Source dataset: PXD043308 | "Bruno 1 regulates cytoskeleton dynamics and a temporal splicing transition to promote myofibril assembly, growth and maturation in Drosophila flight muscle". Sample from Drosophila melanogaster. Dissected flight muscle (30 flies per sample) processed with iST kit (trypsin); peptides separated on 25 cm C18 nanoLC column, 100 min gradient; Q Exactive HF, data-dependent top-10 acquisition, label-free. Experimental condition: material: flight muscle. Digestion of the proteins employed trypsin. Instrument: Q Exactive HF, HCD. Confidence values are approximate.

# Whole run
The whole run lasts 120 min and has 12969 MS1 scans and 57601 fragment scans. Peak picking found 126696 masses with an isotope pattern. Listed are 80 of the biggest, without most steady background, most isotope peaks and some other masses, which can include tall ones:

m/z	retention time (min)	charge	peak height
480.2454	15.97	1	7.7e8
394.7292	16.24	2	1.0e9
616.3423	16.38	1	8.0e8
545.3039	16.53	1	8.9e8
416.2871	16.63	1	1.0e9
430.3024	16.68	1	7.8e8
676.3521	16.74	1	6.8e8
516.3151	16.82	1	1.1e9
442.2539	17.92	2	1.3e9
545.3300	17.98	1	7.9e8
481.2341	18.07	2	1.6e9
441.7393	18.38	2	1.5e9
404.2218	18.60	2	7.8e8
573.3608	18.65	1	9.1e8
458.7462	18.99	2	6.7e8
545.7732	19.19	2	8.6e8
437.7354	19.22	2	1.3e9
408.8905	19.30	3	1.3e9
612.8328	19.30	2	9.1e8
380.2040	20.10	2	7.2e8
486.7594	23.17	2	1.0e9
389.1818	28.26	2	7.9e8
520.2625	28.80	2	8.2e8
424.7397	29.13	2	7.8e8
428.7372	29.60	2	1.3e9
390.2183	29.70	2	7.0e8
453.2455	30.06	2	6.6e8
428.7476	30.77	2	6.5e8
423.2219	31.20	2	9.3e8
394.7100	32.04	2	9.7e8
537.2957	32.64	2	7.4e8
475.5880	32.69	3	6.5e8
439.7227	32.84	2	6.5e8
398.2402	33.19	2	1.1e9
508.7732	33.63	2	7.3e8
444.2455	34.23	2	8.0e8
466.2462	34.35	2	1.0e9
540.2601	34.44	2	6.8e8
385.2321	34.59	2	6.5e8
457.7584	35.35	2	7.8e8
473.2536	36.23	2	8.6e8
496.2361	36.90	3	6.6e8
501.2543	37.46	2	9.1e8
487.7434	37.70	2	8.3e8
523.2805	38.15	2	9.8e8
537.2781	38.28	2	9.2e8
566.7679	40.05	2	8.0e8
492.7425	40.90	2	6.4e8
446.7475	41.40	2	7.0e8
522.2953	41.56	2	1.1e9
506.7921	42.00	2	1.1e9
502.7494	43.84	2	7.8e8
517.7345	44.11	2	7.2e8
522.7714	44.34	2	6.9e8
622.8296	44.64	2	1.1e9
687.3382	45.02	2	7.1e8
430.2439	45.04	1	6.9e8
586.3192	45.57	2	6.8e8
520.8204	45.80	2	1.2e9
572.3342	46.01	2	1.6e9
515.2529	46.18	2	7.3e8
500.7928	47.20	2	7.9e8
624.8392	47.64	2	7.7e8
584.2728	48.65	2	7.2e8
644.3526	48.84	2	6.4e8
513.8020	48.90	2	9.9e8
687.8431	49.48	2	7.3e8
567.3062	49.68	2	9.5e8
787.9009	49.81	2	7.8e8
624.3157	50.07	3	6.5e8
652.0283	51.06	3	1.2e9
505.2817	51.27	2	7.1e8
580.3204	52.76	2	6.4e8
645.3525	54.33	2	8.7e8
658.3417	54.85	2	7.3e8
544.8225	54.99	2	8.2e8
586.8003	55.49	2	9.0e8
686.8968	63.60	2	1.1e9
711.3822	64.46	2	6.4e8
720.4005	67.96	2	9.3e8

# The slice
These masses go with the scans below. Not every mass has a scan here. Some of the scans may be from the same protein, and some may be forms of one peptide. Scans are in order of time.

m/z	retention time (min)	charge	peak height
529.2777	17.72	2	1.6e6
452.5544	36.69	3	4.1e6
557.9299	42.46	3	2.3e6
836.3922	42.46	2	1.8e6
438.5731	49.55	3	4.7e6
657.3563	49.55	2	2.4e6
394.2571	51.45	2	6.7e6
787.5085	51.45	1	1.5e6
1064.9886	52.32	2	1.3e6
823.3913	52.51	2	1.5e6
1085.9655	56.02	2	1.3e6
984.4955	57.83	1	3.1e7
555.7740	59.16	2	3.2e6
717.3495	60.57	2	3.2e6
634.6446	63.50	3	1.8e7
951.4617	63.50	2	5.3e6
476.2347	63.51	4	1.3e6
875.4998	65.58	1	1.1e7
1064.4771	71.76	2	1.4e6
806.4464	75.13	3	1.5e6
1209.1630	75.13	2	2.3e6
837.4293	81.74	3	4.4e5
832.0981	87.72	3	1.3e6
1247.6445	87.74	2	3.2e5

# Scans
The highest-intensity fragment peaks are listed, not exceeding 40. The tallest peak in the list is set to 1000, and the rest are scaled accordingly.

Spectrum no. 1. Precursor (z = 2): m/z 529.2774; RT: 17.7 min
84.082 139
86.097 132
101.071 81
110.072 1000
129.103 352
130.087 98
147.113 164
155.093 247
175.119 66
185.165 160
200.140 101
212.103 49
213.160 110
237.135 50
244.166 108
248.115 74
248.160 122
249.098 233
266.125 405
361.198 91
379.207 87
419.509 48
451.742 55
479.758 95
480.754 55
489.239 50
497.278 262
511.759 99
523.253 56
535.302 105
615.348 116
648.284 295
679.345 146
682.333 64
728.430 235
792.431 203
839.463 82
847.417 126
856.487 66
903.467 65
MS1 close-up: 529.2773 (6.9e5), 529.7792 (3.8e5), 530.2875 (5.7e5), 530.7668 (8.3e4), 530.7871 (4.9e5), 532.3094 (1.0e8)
Peak annotations: 147.113 (y(1) +K), 248.160 (y(2) +T), 523.253 (y(4) +M[Oxidation]Q), 679.345 (y(6) +GV), 792.431 (y(7) +I), 266.125 (b(2) +HQ), 379.207 (b(3) +I), 535.302 (b(5) +GV), 682.333 (b(6) +M[Oxidation]), 129.103 (y(1)-H2O), 130.087 (y(1)-NH3), 615.348 (y(6)-CH4SO), 728.430 (y(7)-CH4SO), 856.487 (y(8)-CH4SO), 903.467 (y(8)-NH3), 451.742 (y(8)-H2O^2), 248.115 (b(2)-H2O), 249.098 (b(2)-NH3), 361.198 (b(3)-H2O), 497.278 (prec-CH4SO^2), 84.082 (K-NH3 immonium), 86.097 (L/I immonium), 101.071 (Q immonium), 110.072 (H immonium)
Ranked matches:
  HQIGVM[Oxidation]QTK | high, 99%
From: Ryanodine receptor (RyR, Q24498)

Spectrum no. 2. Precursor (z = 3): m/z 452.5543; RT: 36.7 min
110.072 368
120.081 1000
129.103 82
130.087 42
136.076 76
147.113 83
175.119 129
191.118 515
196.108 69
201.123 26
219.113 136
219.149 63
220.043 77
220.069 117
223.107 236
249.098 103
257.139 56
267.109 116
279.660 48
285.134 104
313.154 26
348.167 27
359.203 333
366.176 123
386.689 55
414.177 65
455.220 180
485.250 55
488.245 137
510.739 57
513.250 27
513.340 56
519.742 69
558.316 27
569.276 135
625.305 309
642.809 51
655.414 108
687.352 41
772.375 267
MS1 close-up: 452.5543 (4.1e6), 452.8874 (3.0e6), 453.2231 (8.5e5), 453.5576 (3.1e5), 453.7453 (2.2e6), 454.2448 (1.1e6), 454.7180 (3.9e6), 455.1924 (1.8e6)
Peak annotations: 147.113 (y(1) +K), 359.203 (y(3) +PS[Formyl]), 488.245 (y(4) +E), 625.305 (y(5) +H), 313.154 (y(5)^2), 772.375 (y(6) +F), 386.689 (y(6)^2), 455.220 (y(7)^2 +H), 519.742 (y(8)^2 +E), 569.276 (y(9)^2 +V), 642.809 (y(10)^2 +F), 219.113 (b(2) +AF), 366.176 (b(6)^2), 129.103 (y(1)-H2O), 130.087 (y(1)-NH3), 510.739 (y(8)-H2O^2), 191.118 (a(2)), 513.250 (int(FVEH)), 110.072 (H immonium), 120.081 (F immonium)
Ranked matches:
  AFVEHFHEPS[Formyl]K | fairly high, 90%
From: Ryanodine receptor (RyR, Q24498)

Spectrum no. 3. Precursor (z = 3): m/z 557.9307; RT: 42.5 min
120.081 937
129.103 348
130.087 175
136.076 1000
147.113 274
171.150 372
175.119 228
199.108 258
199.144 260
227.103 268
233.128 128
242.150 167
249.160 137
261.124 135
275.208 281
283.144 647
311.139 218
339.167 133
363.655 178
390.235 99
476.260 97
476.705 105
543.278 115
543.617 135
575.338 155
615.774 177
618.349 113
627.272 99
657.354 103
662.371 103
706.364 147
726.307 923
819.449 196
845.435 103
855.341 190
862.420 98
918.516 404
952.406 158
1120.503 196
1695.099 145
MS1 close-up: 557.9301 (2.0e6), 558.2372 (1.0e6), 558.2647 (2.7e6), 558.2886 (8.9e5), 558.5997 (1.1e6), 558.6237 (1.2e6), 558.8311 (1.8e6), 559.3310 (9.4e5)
Peak annotations: 147.113 (y(1) +K), 275.208 (y(2) +K), 390.235 (y(3) +D), 618.349 (y(5) +EV), 862.420 (y(7) +DE), 1120.503 (y(9) +EE), 311.139 (b(2) +FY), 129.103 (y(1)-H2O), 130.087 (y(1)-NH3), 615.774 (y(10)-H2O^2), 283.144 (a(2)), 242.150 (int(IQ)), 120.081 (F immonium), 136.076 (Y immonium)
Ranked matches:
  FYIQEEDEEVDKK | high, 99%
From: Ryanodine receptor (RyR, Q24498)

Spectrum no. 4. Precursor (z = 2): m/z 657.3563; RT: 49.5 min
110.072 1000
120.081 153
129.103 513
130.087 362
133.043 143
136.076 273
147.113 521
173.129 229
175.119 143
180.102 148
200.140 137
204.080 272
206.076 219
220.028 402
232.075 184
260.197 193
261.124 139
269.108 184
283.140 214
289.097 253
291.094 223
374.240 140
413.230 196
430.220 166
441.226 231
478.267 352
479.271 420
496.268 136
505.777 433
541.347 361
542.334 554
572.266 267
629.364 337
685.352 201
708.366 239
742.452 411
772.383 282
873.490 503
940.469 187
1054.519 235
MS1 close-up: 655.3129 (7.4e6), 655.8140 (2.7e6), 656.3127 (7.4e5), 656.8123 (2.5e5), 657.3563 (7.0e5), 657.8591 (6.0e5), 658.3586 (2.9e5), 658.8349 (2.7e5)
Peak annotations: 147.113 (y(1) +K), 260.197 (y(2) +I), 374.240 (y(3) +N), 542.334 (y(5) +PA), 629.364 (y(6) +S), 742.452 (y(7) +L), 873.490 (y(8) +M), 505.777 (y(9)^2 +H), 441.226 (b(4)), 572.266 (b(5) +M), 685.352 (b(6) +L), 772.383 (b(7) +S), 940.469 (b(9) +PA), 1054.519 (b(10) +N), 129.103 (y(1)-H2O), 130.087 (y(1)-NH3), 413.230 (a(4)), 269.108 (int(HM)), 283.140 (int(PAN)), 110.072 (H immonium), 120.081 (F immonium)
Ranked matches:
  FGVHMLSPANIK | high, 99%
From: Ryanodine receptor (RyR, Q24498)

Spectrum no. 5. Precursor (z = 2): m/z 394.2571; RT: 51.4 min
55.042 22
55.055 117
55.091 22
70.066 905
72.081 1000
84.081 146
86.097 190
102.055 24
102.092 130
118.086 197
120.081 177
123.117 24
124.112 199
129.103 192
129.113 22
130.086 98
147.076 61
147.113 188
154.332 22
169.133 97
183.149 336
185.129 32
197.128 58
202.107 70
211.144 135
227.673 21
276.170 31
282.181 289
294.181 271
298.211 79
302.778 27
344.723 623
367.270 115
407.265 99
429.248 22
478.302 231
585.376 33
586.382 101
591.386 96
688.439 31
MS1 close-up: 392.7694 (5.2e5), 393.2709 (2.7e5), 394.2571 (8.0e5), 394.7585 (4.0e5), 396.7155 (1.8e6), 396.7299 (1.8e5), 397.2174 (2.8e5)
Peak annotations: 147.113 (y(1) +K), 294.181 (y(2) +F), 407.265 (y(3) +I), 478.302 (y(4) +A), 591.386 (y(5) +L), 688.439 (y(6) +P), 344.723 (y(6)^2), 197.128 (b(2) +VP), 129.103 (y(1)-H2O), 130.086 (y(1)-NH3), 276.170 (y(2)-H2O), 169.133 (a(2)), 183.149 (int(PL-CO)), 185.129 (int(LA)), 211.144 (int(PL)), 282.181 (int(PLA)), 298.211 (int(LAI)), 70.066 (P immonium), 72.081 (V immonium), 84.081 (K-NH3 immonium), 86.097 (L/I immonium), 120.081 (F immonium)
Ranked matches:
  VPLAIFK | high, 99%
From: Ryanodine receptor (RyR, Q24498)

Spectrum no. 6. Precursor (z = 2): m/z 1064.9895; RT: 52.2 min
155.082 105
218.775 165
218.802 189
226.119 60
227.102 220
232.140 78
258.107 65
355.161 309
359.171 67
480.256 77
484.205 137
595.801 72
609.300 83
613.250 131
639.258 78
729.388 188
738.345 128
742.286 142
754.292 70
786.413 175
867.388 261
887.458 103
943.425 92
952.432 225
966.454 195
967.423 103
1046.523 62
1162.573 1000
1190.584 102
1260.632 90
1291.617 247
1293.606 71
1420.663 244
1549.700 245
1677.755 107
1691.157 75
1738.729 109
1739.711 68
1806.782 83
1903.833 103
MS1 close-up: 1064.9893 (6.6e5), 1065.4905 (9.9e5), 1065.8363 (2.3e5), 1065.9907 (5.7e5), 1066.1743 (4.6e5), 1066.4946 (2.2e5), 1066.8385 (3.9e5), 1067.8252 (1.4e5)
Peak annotations: 232.140 (y(2) +GR), 480.256 (y(4) +TF), 609.300 (y(5) +E), 738.345 (y(6) +E), 867.388 (y(7) +E), 966.454 (y(8) +V), 1162.573 (y(10) +PV), 1291.617 (y(11) +E), 1420.663 (y(12) +E), 1549.700 (y(13) +E), 1677.755 (y(14) +Q), 1806.782 (y(15) +E), 952.432 (y(16)^2 +P), 155.082 (b(2) +GP), 226.119 (b(3) +A), 943.425 (y(16)-H2O^2), 227.102 (int(PE)), 258.107 (int(EQ)), 355.161 (int(PEQ)), 484.205 (int(PEQE)), 613.250 (int(PEQEE)), 742.286 (int(PEQEEE))
Ranked matches:
  GPAPEQEEEPVVEEETFGR | high, 99%
From: Ryanodine receptor (RyR, Q24498)

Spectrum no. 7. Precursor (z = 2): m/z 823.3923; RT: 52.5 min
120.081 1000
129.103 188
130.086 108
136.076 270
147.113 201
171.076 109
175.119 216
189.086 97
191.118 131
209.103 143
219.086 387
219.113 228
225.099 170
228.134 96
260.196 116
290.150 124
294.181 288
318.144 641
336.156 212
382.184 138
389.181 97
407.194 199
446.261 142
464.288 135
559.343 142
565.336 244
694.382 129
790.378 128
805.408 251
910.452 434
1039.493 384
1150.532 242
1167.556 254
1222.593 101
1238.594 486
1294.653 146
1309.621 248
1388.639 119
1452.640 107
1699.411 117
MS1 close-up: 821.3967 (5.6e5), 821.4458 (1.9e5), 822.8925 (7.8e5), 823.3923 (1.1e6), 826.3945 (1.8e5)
Peak annotations: 147.113 (y(1) +K), 294.181 (y(2) +F), 464.288 (y(4) +GI), 565.336 (y(5) +T), 694.382 (y(6) +E), 910.452 (y(8) +SE), 1039.493 (y(9) +E), 1167.556 (y(10) +Q), 1238.594 (y(11) +A), 1309.621 (y(12) +A), 189.086 (b(2) +ST), 336.156 (b(3) +F), 407.194 (b(4) +A), 129.103 (y(1)-H2O), 130.086 (y(1)-NH3), 805.408 (y(7)-H2O), 1150.532 (y(10)-NH3), 171.076 (b(2)-H2O), 318.144 (b(3)-H2O), 389.181 (b(4)-H2O), 191.118 (int(FA-CO)), 219.113 (int(FA)), 290.150 (int(FAA)), 120.081 (F immonium)
Ranked matches:
  STFAAQESEETGIFK via the M+1 peak | high, 99%
From: Ryanodine receptor (RyR, Q24498)

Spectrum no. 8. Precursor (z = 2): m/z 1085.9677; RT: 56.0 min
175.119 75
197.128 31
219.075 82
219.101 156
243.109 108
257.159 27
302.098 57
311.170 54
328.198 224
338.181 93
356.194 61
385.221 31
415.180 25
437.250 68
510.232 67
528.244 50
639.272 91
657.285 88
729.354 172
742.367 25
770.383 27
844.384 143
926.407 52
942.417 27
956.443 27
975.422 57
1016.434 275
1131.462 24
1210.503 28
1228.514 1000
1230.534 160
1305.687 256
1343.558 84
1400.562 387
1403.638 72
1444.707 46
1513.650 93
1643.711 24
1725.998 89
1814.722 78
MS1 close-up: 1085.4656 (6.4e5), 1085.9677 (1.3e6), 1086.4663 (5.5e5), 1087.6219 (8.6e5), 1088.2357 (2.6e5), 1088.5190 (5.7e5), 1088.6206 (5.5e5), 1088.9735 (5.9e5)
Peak annotations: 175.119 (y(1) +R), 338.181 (y(2) +Y), 437.250 (y(3) +V), 729.354 (y(5) +YE), 844.384 (y(6) +D), 1016.434 (y(8) +GD), 1131.462 (y(9) +D), 1228.514 (y(10) +P), 1400.562 (y(12) +GD), 1513.650 (y(13) +I), 1814.722 (y(16) +GDE), 243.109 (b(4)), 356.194 (b(5) +I), 528.244 (b(7) +GD), 657.285 (b(8) +E), 942.417 (b(11) +IGD), 1210.503 (y(10)-H2O), 510.232 (b(7)-H2O), 639.272 (b(8)-H2O), 328.198 (a(5)), 302.098 (int(GDE)), 415.180 (int(IGDE))
Ranked matches:
  AGGGIGDEIGDPDGDDYEVYR via the M+1 peak | high, 99%
From: Ryanodine receptor (RyR, Q24498)

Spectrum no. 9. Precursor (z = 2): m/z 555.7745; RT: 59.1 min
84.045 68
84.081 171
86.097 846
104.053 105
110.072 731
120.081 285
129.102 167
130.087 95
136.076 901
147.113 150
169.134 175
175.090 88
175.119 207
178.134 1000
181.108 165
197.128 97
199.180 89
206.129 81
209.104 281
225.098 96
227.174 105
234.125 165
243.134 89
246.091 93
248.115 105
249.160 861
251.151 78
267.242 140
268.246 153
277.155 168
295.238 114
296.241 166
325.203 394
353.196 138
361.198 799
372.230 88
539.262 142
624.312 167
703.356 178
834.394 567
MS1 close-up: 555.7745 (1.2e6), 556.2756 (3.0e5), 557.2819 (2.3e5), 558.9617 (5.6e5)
Peak annotations: 175.119 (y(1) +R), 361.198 (y(2) +W), 703.356 (y(5) +NID), 834.394 (y(6) +M), 277.155 (b(2) +YI), 249.160 (a(2)), 246.091 (int(MN)), 86.097 (L/I immonium), 104.053 (M immonium), 136.076 (Y immonium)
Ranked matches:
  YIMNIDWR | high, 98%
From: Ryanodine receptor (RyR, Q24498)

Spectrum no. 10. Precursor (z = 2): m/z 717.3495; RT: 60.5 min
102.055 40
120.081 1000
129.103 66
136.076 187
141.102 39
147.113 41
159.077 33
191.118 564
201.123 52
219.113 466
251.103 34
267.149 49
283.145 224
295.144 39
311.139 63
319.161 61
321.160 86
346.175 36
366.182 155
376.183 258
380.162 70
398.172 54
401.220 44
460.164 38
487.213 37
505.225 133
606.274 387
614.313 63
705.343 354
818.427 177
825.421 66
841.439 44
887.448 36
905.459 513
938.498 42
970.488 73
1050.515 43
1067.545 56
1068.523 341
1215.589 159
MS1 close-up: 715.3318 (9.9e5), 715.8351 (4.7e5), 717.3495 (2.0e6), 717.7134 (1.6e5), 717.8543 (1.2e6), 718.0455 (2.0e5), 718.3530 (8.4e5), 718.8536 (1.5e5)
Peak annotations: 147.113 (y(1) +K), 319.161 (y(3) +GD), 376.183 (y(4) +G), 505.225 (y(5) +E), 606.274 (y(6) +T), 705.343 (y(7) +V), 818.427 (y(8) +I), 905.459 (y(9) +S), 1068.523 (y(10) +Y), 1215.589 (y(11) +F), 219.113 (b(2) +AF), 366.182 (b(3) +F), 129.103 (y(1)-H2O), 487.213 (y(5)-H2O), 887.448 (y(9)-H2O), 1050.515 (y(10)-H2O), 191.118 (a(2)), 201.123 (int(SI)), 251.103 (int(YS)), 267.149 (int(FF-CO)), 283.145 (int(FY-CO)), 295.144 (int(FF)), 311.139 (int(FY)), 380.162 (int(FYS-H2O)), 398.172 (int(FYS)), 102.055 (E immonium), 120.081 (F immonium), 136.076 (Y immonium)
Ranked matches:
  AFFYSIVTEGGDK | high, 99%
From: Ryanodine receptor (RyR, Q24498)

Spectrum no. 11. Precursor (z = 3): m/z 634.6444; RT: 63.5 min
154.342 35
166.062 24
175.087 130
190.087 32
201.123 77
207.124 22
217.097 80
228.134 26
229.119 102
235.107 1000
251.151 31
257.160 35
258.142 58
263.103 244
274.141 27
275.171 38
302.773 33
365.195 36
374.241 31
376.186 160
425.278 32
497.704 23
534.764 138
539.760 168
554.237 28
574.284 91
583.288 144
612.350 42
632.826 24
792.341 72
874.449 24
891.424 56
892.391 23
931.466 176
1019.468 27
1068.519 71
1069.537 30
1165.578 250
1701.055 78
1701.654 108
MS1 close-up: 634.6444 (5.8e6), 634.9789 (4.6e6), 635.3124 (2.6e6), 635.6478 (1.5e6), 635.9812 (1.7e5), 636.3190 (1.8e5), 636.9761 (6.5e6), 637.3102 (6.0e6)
Peak annotations: 275.171 (y(2) +QK), 374.241 (y(3) +V), 612.350 (y(5) +TH), 874.449 (y(7) +FD), 931.466 (y(8) +G), 1068.519 (y(9) +H), 534.764 (y(9)^2), 1165.578 (y(10) +P), 583.288 (y(10)^2), 632.826 (y(11)^2 +V), 263.103 (b(2) +DF), 257.160 (y(2)-H2O), 258.142 (y(2)-NH3), 574.284 (y(10)-H2O^2), 235.107 (a(2)), 201.123 (int(DI-CO)), 228.134 (int(VQ)), 229.119 (int(DI)), 365.195 (int(HVQ)), 376.186 (int(FDI)), 554.237 (int(PHGFD))
Ranked matches:
  DFFDIVPHGFDTHVQK | high, 99%
From: Ryanodine receptor (RyR, Q24498)

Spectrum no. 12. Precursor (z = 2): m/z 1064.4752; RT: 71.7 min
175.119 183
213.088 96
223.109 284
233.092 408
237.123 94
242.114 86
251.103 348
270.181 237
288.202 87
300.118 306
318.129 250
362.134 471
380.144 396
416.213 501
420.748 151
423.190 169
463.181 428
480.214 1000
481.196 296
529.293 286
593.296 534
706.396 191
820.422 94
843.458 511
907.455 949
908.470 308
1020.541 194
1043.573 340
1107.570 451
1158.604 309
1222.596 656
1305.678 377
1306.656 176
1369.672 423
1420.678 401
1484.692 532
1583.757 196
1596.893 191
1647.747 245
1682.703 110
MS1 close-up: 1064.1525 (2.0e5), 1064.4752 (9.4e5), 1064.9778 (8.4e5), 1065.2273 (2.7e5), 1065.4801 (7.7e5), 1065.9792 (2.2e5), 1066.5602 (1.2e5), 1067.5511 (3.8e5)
Peak annotations: 423.190 (y(3) +M[Oxidation]EK), 480.214 (y(4) +G), 593.296 (y(5) +L), 820.422 (y(7) +NL), 907.455 (y(8) +S), 1020.541 (y(9) +I), 1107.570 (y(10) +S), 1222.596 (y(11) +D), 1369.672 (y(12) +F), 1484.692 (y(13) +D), 1647.747 (y(14) +Y), 251.103 (b(2) +YS), 380.144 (b(3) +E), 481.196 (b(4) +T), 416.213 (y(4)-CH4SO), 843.458 (y(8)-CH4SO), 1043.573 (y(10)-CH4SO), 1158.604 (y(11)-CH4SO), 1583.757 (y(14)-CH4SO), 233.092 (b(2)-H2O), 362.134 (b(3)-H2O), 463.181 (b(4)-H2O), 223.109 (a(2)), 300.118 (int(SET-H2O)), 318.129 (int(SET))
Ranked matches:
  YSETYDFDSISNLLGM[Oxidation]EK | high, 99%
From: Ryanodine receptor (RyR, Q24498)

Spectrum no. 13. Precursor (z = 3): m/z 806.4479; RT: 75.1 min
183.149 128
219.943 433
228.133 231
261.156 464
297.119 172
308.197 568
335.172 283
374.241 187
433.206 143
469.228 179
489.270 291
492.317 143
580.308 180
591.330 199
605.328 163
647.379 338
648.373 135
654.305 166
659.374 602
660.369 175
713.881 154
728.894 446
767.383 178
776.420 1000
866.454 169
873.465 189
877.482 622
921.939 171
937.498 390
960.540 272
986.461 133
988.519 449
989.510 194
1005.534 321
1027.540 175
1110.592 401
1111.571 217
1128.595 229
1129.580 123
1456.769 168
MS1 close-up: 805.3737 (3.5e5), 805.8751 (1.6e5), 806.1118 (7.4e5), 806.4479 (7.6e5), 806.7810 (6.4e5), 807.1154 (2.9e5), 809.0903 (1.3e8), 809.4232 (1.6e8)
Peak annotations: 261.156 (y(2) +NK), 374.241 (y(3) +I), 489.270 (y(4) +D), 659.374 (y(6) +GL), 877.482 (y(8) +AF), 1005.534 (y(9) +Q), 1456.769 (y(14)), 728.894 (y(14)^2), 492.317 (b(5)), 960.540 (b(9)), 988.519 (y(9)-NH3), 308.197 (int(LPP)), 433.206 (int(FGLD)), 469.228 (int(PLEE)), 580.308 (int(PPGTVQ)), 647.379 (int(PPLPLE))
Ranked matches:
  ALPPLPLEEPPGTVQAFGLDINK via the M+1 peak | fairly high, 90%
From: Ryanodine receptor (RyR, Q24498)

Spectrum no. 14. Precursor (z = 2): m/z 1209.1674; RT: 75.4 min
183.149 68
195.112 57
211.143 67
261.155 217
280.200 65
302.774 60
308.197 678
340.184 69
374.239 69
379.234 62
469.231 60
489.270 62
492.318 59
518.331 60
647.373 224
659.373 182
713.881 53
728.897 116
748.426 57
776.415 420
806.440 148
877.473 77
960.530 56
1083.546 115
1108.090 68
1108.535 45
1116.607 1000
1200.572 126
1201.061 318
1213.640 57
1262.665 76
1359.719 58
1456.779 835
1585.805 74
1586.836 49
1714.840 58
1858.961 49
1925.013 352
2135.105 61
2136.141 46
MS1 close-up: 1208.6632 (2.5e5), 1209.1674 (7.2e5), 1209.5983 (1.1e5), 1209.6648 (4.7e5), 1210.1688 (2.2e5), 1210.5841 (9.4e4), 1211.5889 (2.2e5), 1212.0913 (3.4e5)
Peak annotations: 261.155 (y(2) +NK), 374.239 (y(3) +I), 489.270 (y(4) +D), 659.373 (y(6) +GL), 806.440 (y(7) +F), 877.473 (y(8) +A), 1262.665 (y(12)), 1359.719 (y(13) +P), 1456.779 (y(14) +P), 728.897 (y(14)^2), 1585.805 (y(15) +E), 1714.840 (y(16) +E), 1925.013 (y(18) +PL), 2135.105 (y(20) +PL), 1116.607 (y(21)^2 +P), 379.234 (b(4)), 492.318 (b(5) +L), 960.530 (b(9)), 1108.090 (y(21)-NH3^2), 183.149 (int(LP-CO)), 195.112 (int(PP)), 211.143 (int(LP)), 308.197 (int(LPP)), 340.184 (int(PLE)), 469.231 (int(PLEE)), 518.331 (int(PPLPL)), 647.373 (int(PPLPLE))
Ranked matches:
  ALPPLPLEEPPGTVQAFGLDINK via the M+1 peak | high, 99%
From: Ryanodine receptor (RyR, Q24498)

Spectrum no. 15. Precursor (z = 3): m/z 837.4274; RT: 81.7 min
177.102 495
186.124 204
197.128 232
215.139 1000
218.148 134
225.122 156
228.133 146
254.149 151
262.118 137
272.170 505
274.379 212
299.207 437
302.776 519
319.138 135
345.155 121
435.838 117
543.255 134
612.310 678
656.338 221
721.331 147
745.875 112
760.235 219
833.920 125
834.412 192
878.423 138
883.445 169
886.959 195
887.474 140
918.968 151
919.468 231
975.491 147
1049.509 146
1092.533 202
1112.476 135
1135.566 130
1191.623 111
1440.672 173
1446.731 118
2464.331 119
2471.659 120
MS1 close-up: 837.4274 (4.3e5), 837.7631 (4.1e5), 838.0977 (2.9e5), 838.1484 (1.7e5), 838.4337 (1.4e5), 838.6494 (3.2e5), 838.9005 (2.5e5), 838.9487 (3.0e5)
Peak annotations: 272.170 (y(2) +PR), 612.310 (y(5) +PNE), 1112.476 (y(9)), 1440.672 (y(12) +TNL), 833.920 (y(14)^2 +LL), 883.445 (y(15)^2 +V), 918.968 (y(16)^2 +A), 975.491 (y(17)^2 +L), 225.122 (b(2)-H2O), 543.255 (b(5)-H2O), 656.338 (b(6)-H2O), 215.139 (a(2)), 228.133 (int(NL)), 262.118 (int(FN)), 319.138 (int(GFN)), 919.468 (y(16)^2 13C)
Ranked matches:
  EIGFNLAVLLTNLSEHM[Oxidation]PNEPR | fairly high, 90%
From: Ryanodine receptor (RyR, Q24498)

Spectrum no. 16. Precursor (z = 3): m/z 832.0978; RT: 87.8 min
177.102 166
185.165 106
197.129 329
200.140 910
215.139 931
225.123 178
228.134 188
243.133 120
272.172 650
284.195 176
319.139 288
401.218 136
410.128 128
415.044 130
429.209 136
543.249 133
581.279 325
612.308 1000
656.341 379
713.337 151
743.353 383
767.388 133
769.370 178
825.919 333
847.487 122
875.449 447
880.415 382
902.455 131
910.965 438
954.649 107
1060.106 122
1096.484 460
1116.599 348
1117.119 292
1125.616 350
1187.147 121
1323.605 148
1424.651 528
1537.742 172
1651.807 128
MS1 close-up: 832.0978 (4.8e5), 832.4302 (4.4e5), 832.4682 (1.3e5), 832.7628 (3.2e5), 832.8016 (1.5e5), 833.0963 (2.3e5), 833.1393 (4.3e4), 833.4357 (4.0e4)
Compared with scan 15, the neutral mass is about 15.99 Da lighter. Shared peaks include scan 15's y(2) and y(5). Shifted by that mass, divided by the ion's charge: that scan's y(9) to 1096.484, y(14)^2 to 825.919, y(15)^2 to 875.449, y(16)^2 to 910.965.
Peak annotations: 272.172 (y(2) +PR), 401.218 (y(3) +E), 612.308 (y(5) +PN), 743.353 (y(6) +M), 880.415 (y(7) +H), 1096.484 (y(9) +SE), 1323.605 (y(11) +NL), 1424.651 (y(12) +T), 1537.742 (y(13) +L), 769.370 (y(13)^2), 825.919 (y(14)^2 +L), 875.449 (y(15)^2 +V), 910.965 (y(16)^2 +A), 243.133 (b(2) +EI), 902.455 (y(16)-NH3^2), 225.123 (b(2)-H2O), 429.209 (b(4)-H2O), 543.249 (b(5)-H2O), 656.341 (b(6)-H2O), 215.139 (a(2)), 200.140 (int(NL-CO)), 228.134 (int(NL)), 284.195 (int(LAV)), 319.139 (int(GFN))
Ranked matches:
  EIGFNLAVLLTNLSEHMPNEPR | high, 99%
From: Ryanodine receptor (RyR, Q24498)

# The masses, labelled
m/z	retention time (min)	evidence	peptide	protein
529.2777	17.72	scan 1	HQIGVM[Oxidation]QTK	RyR
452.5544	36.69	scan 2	AFVEHFHEPS[Formyl]K	RyR
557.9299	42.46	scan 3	FYIQEEDEEVDKK	RyR
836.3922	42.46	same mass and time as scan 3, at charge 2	FYIQEEDEEVDKK	RyR
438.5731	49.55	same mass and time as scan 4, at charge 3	FGVHMLSPANIK	RyR
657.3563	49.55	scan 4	FGVHMLSPANIK	RyR
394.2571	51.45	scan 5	VPLAIFK	RyR
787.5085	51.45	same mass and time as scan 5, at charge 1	VPLAIFK	RyR
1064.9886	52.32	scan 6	GPAPEQEEEPVVEEETFGR	RyR
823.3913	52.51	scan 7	STFAAQESEETGIFK via the M+1 peak	RyR
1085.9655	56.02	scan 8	AGGGIGDEIGDPDGDDYEVYR via the M+1 peak	RyR
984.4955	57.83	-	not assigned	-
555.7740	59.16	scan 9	YIMNIDWR	RyR
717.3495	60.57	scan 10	AFFYSIVTEGGDK	RyR
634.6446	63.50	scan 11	DFFDIVPHGFDTHVQK	RyR
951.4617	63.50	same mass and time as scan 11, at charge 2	DFFDIVPHGFDTHVQK	RyR
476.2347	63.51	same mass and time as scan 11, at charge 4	DFFDIVPHGFDTHVQK	RyR
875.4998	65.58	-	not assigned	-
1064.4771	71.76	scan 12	YSETYDFDSISNLLGM[Oxidation]EK	RyR
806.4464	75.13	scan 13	ALPPLPLEEPPGTVQAFGLDINK via the M+1 peak	RyR
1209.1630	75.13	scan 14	ALPPLPLEEPPGTVQAFGLDINK via the M+1 peak	RyR
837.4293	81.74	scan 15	EIGFNLAVLLTNLSEHM[Oxidation]PNEPR	RyR
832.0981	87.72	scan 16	EIGFNLAVLLTNLSEHMPNEPR	RyR
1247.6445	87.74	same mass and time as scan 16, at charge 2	EIGFNLAVLLTNLSEHMPNEPR	RyR

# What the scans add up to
- Scans 1, 2, 3, 4, 5, 6, 7, 8, 9, 10, 11, 12, 13, 14, 15 and 16: 14 peptides of Ryanodine receptor (RyR, Q24498). These scans cover residues 4257-4289, 4346-4358, 4427-4447, 4488-4529, 4757-4763, 4819-4859, 4947-4959, 4977-4997 and 5050-5065 of its 5127 residues.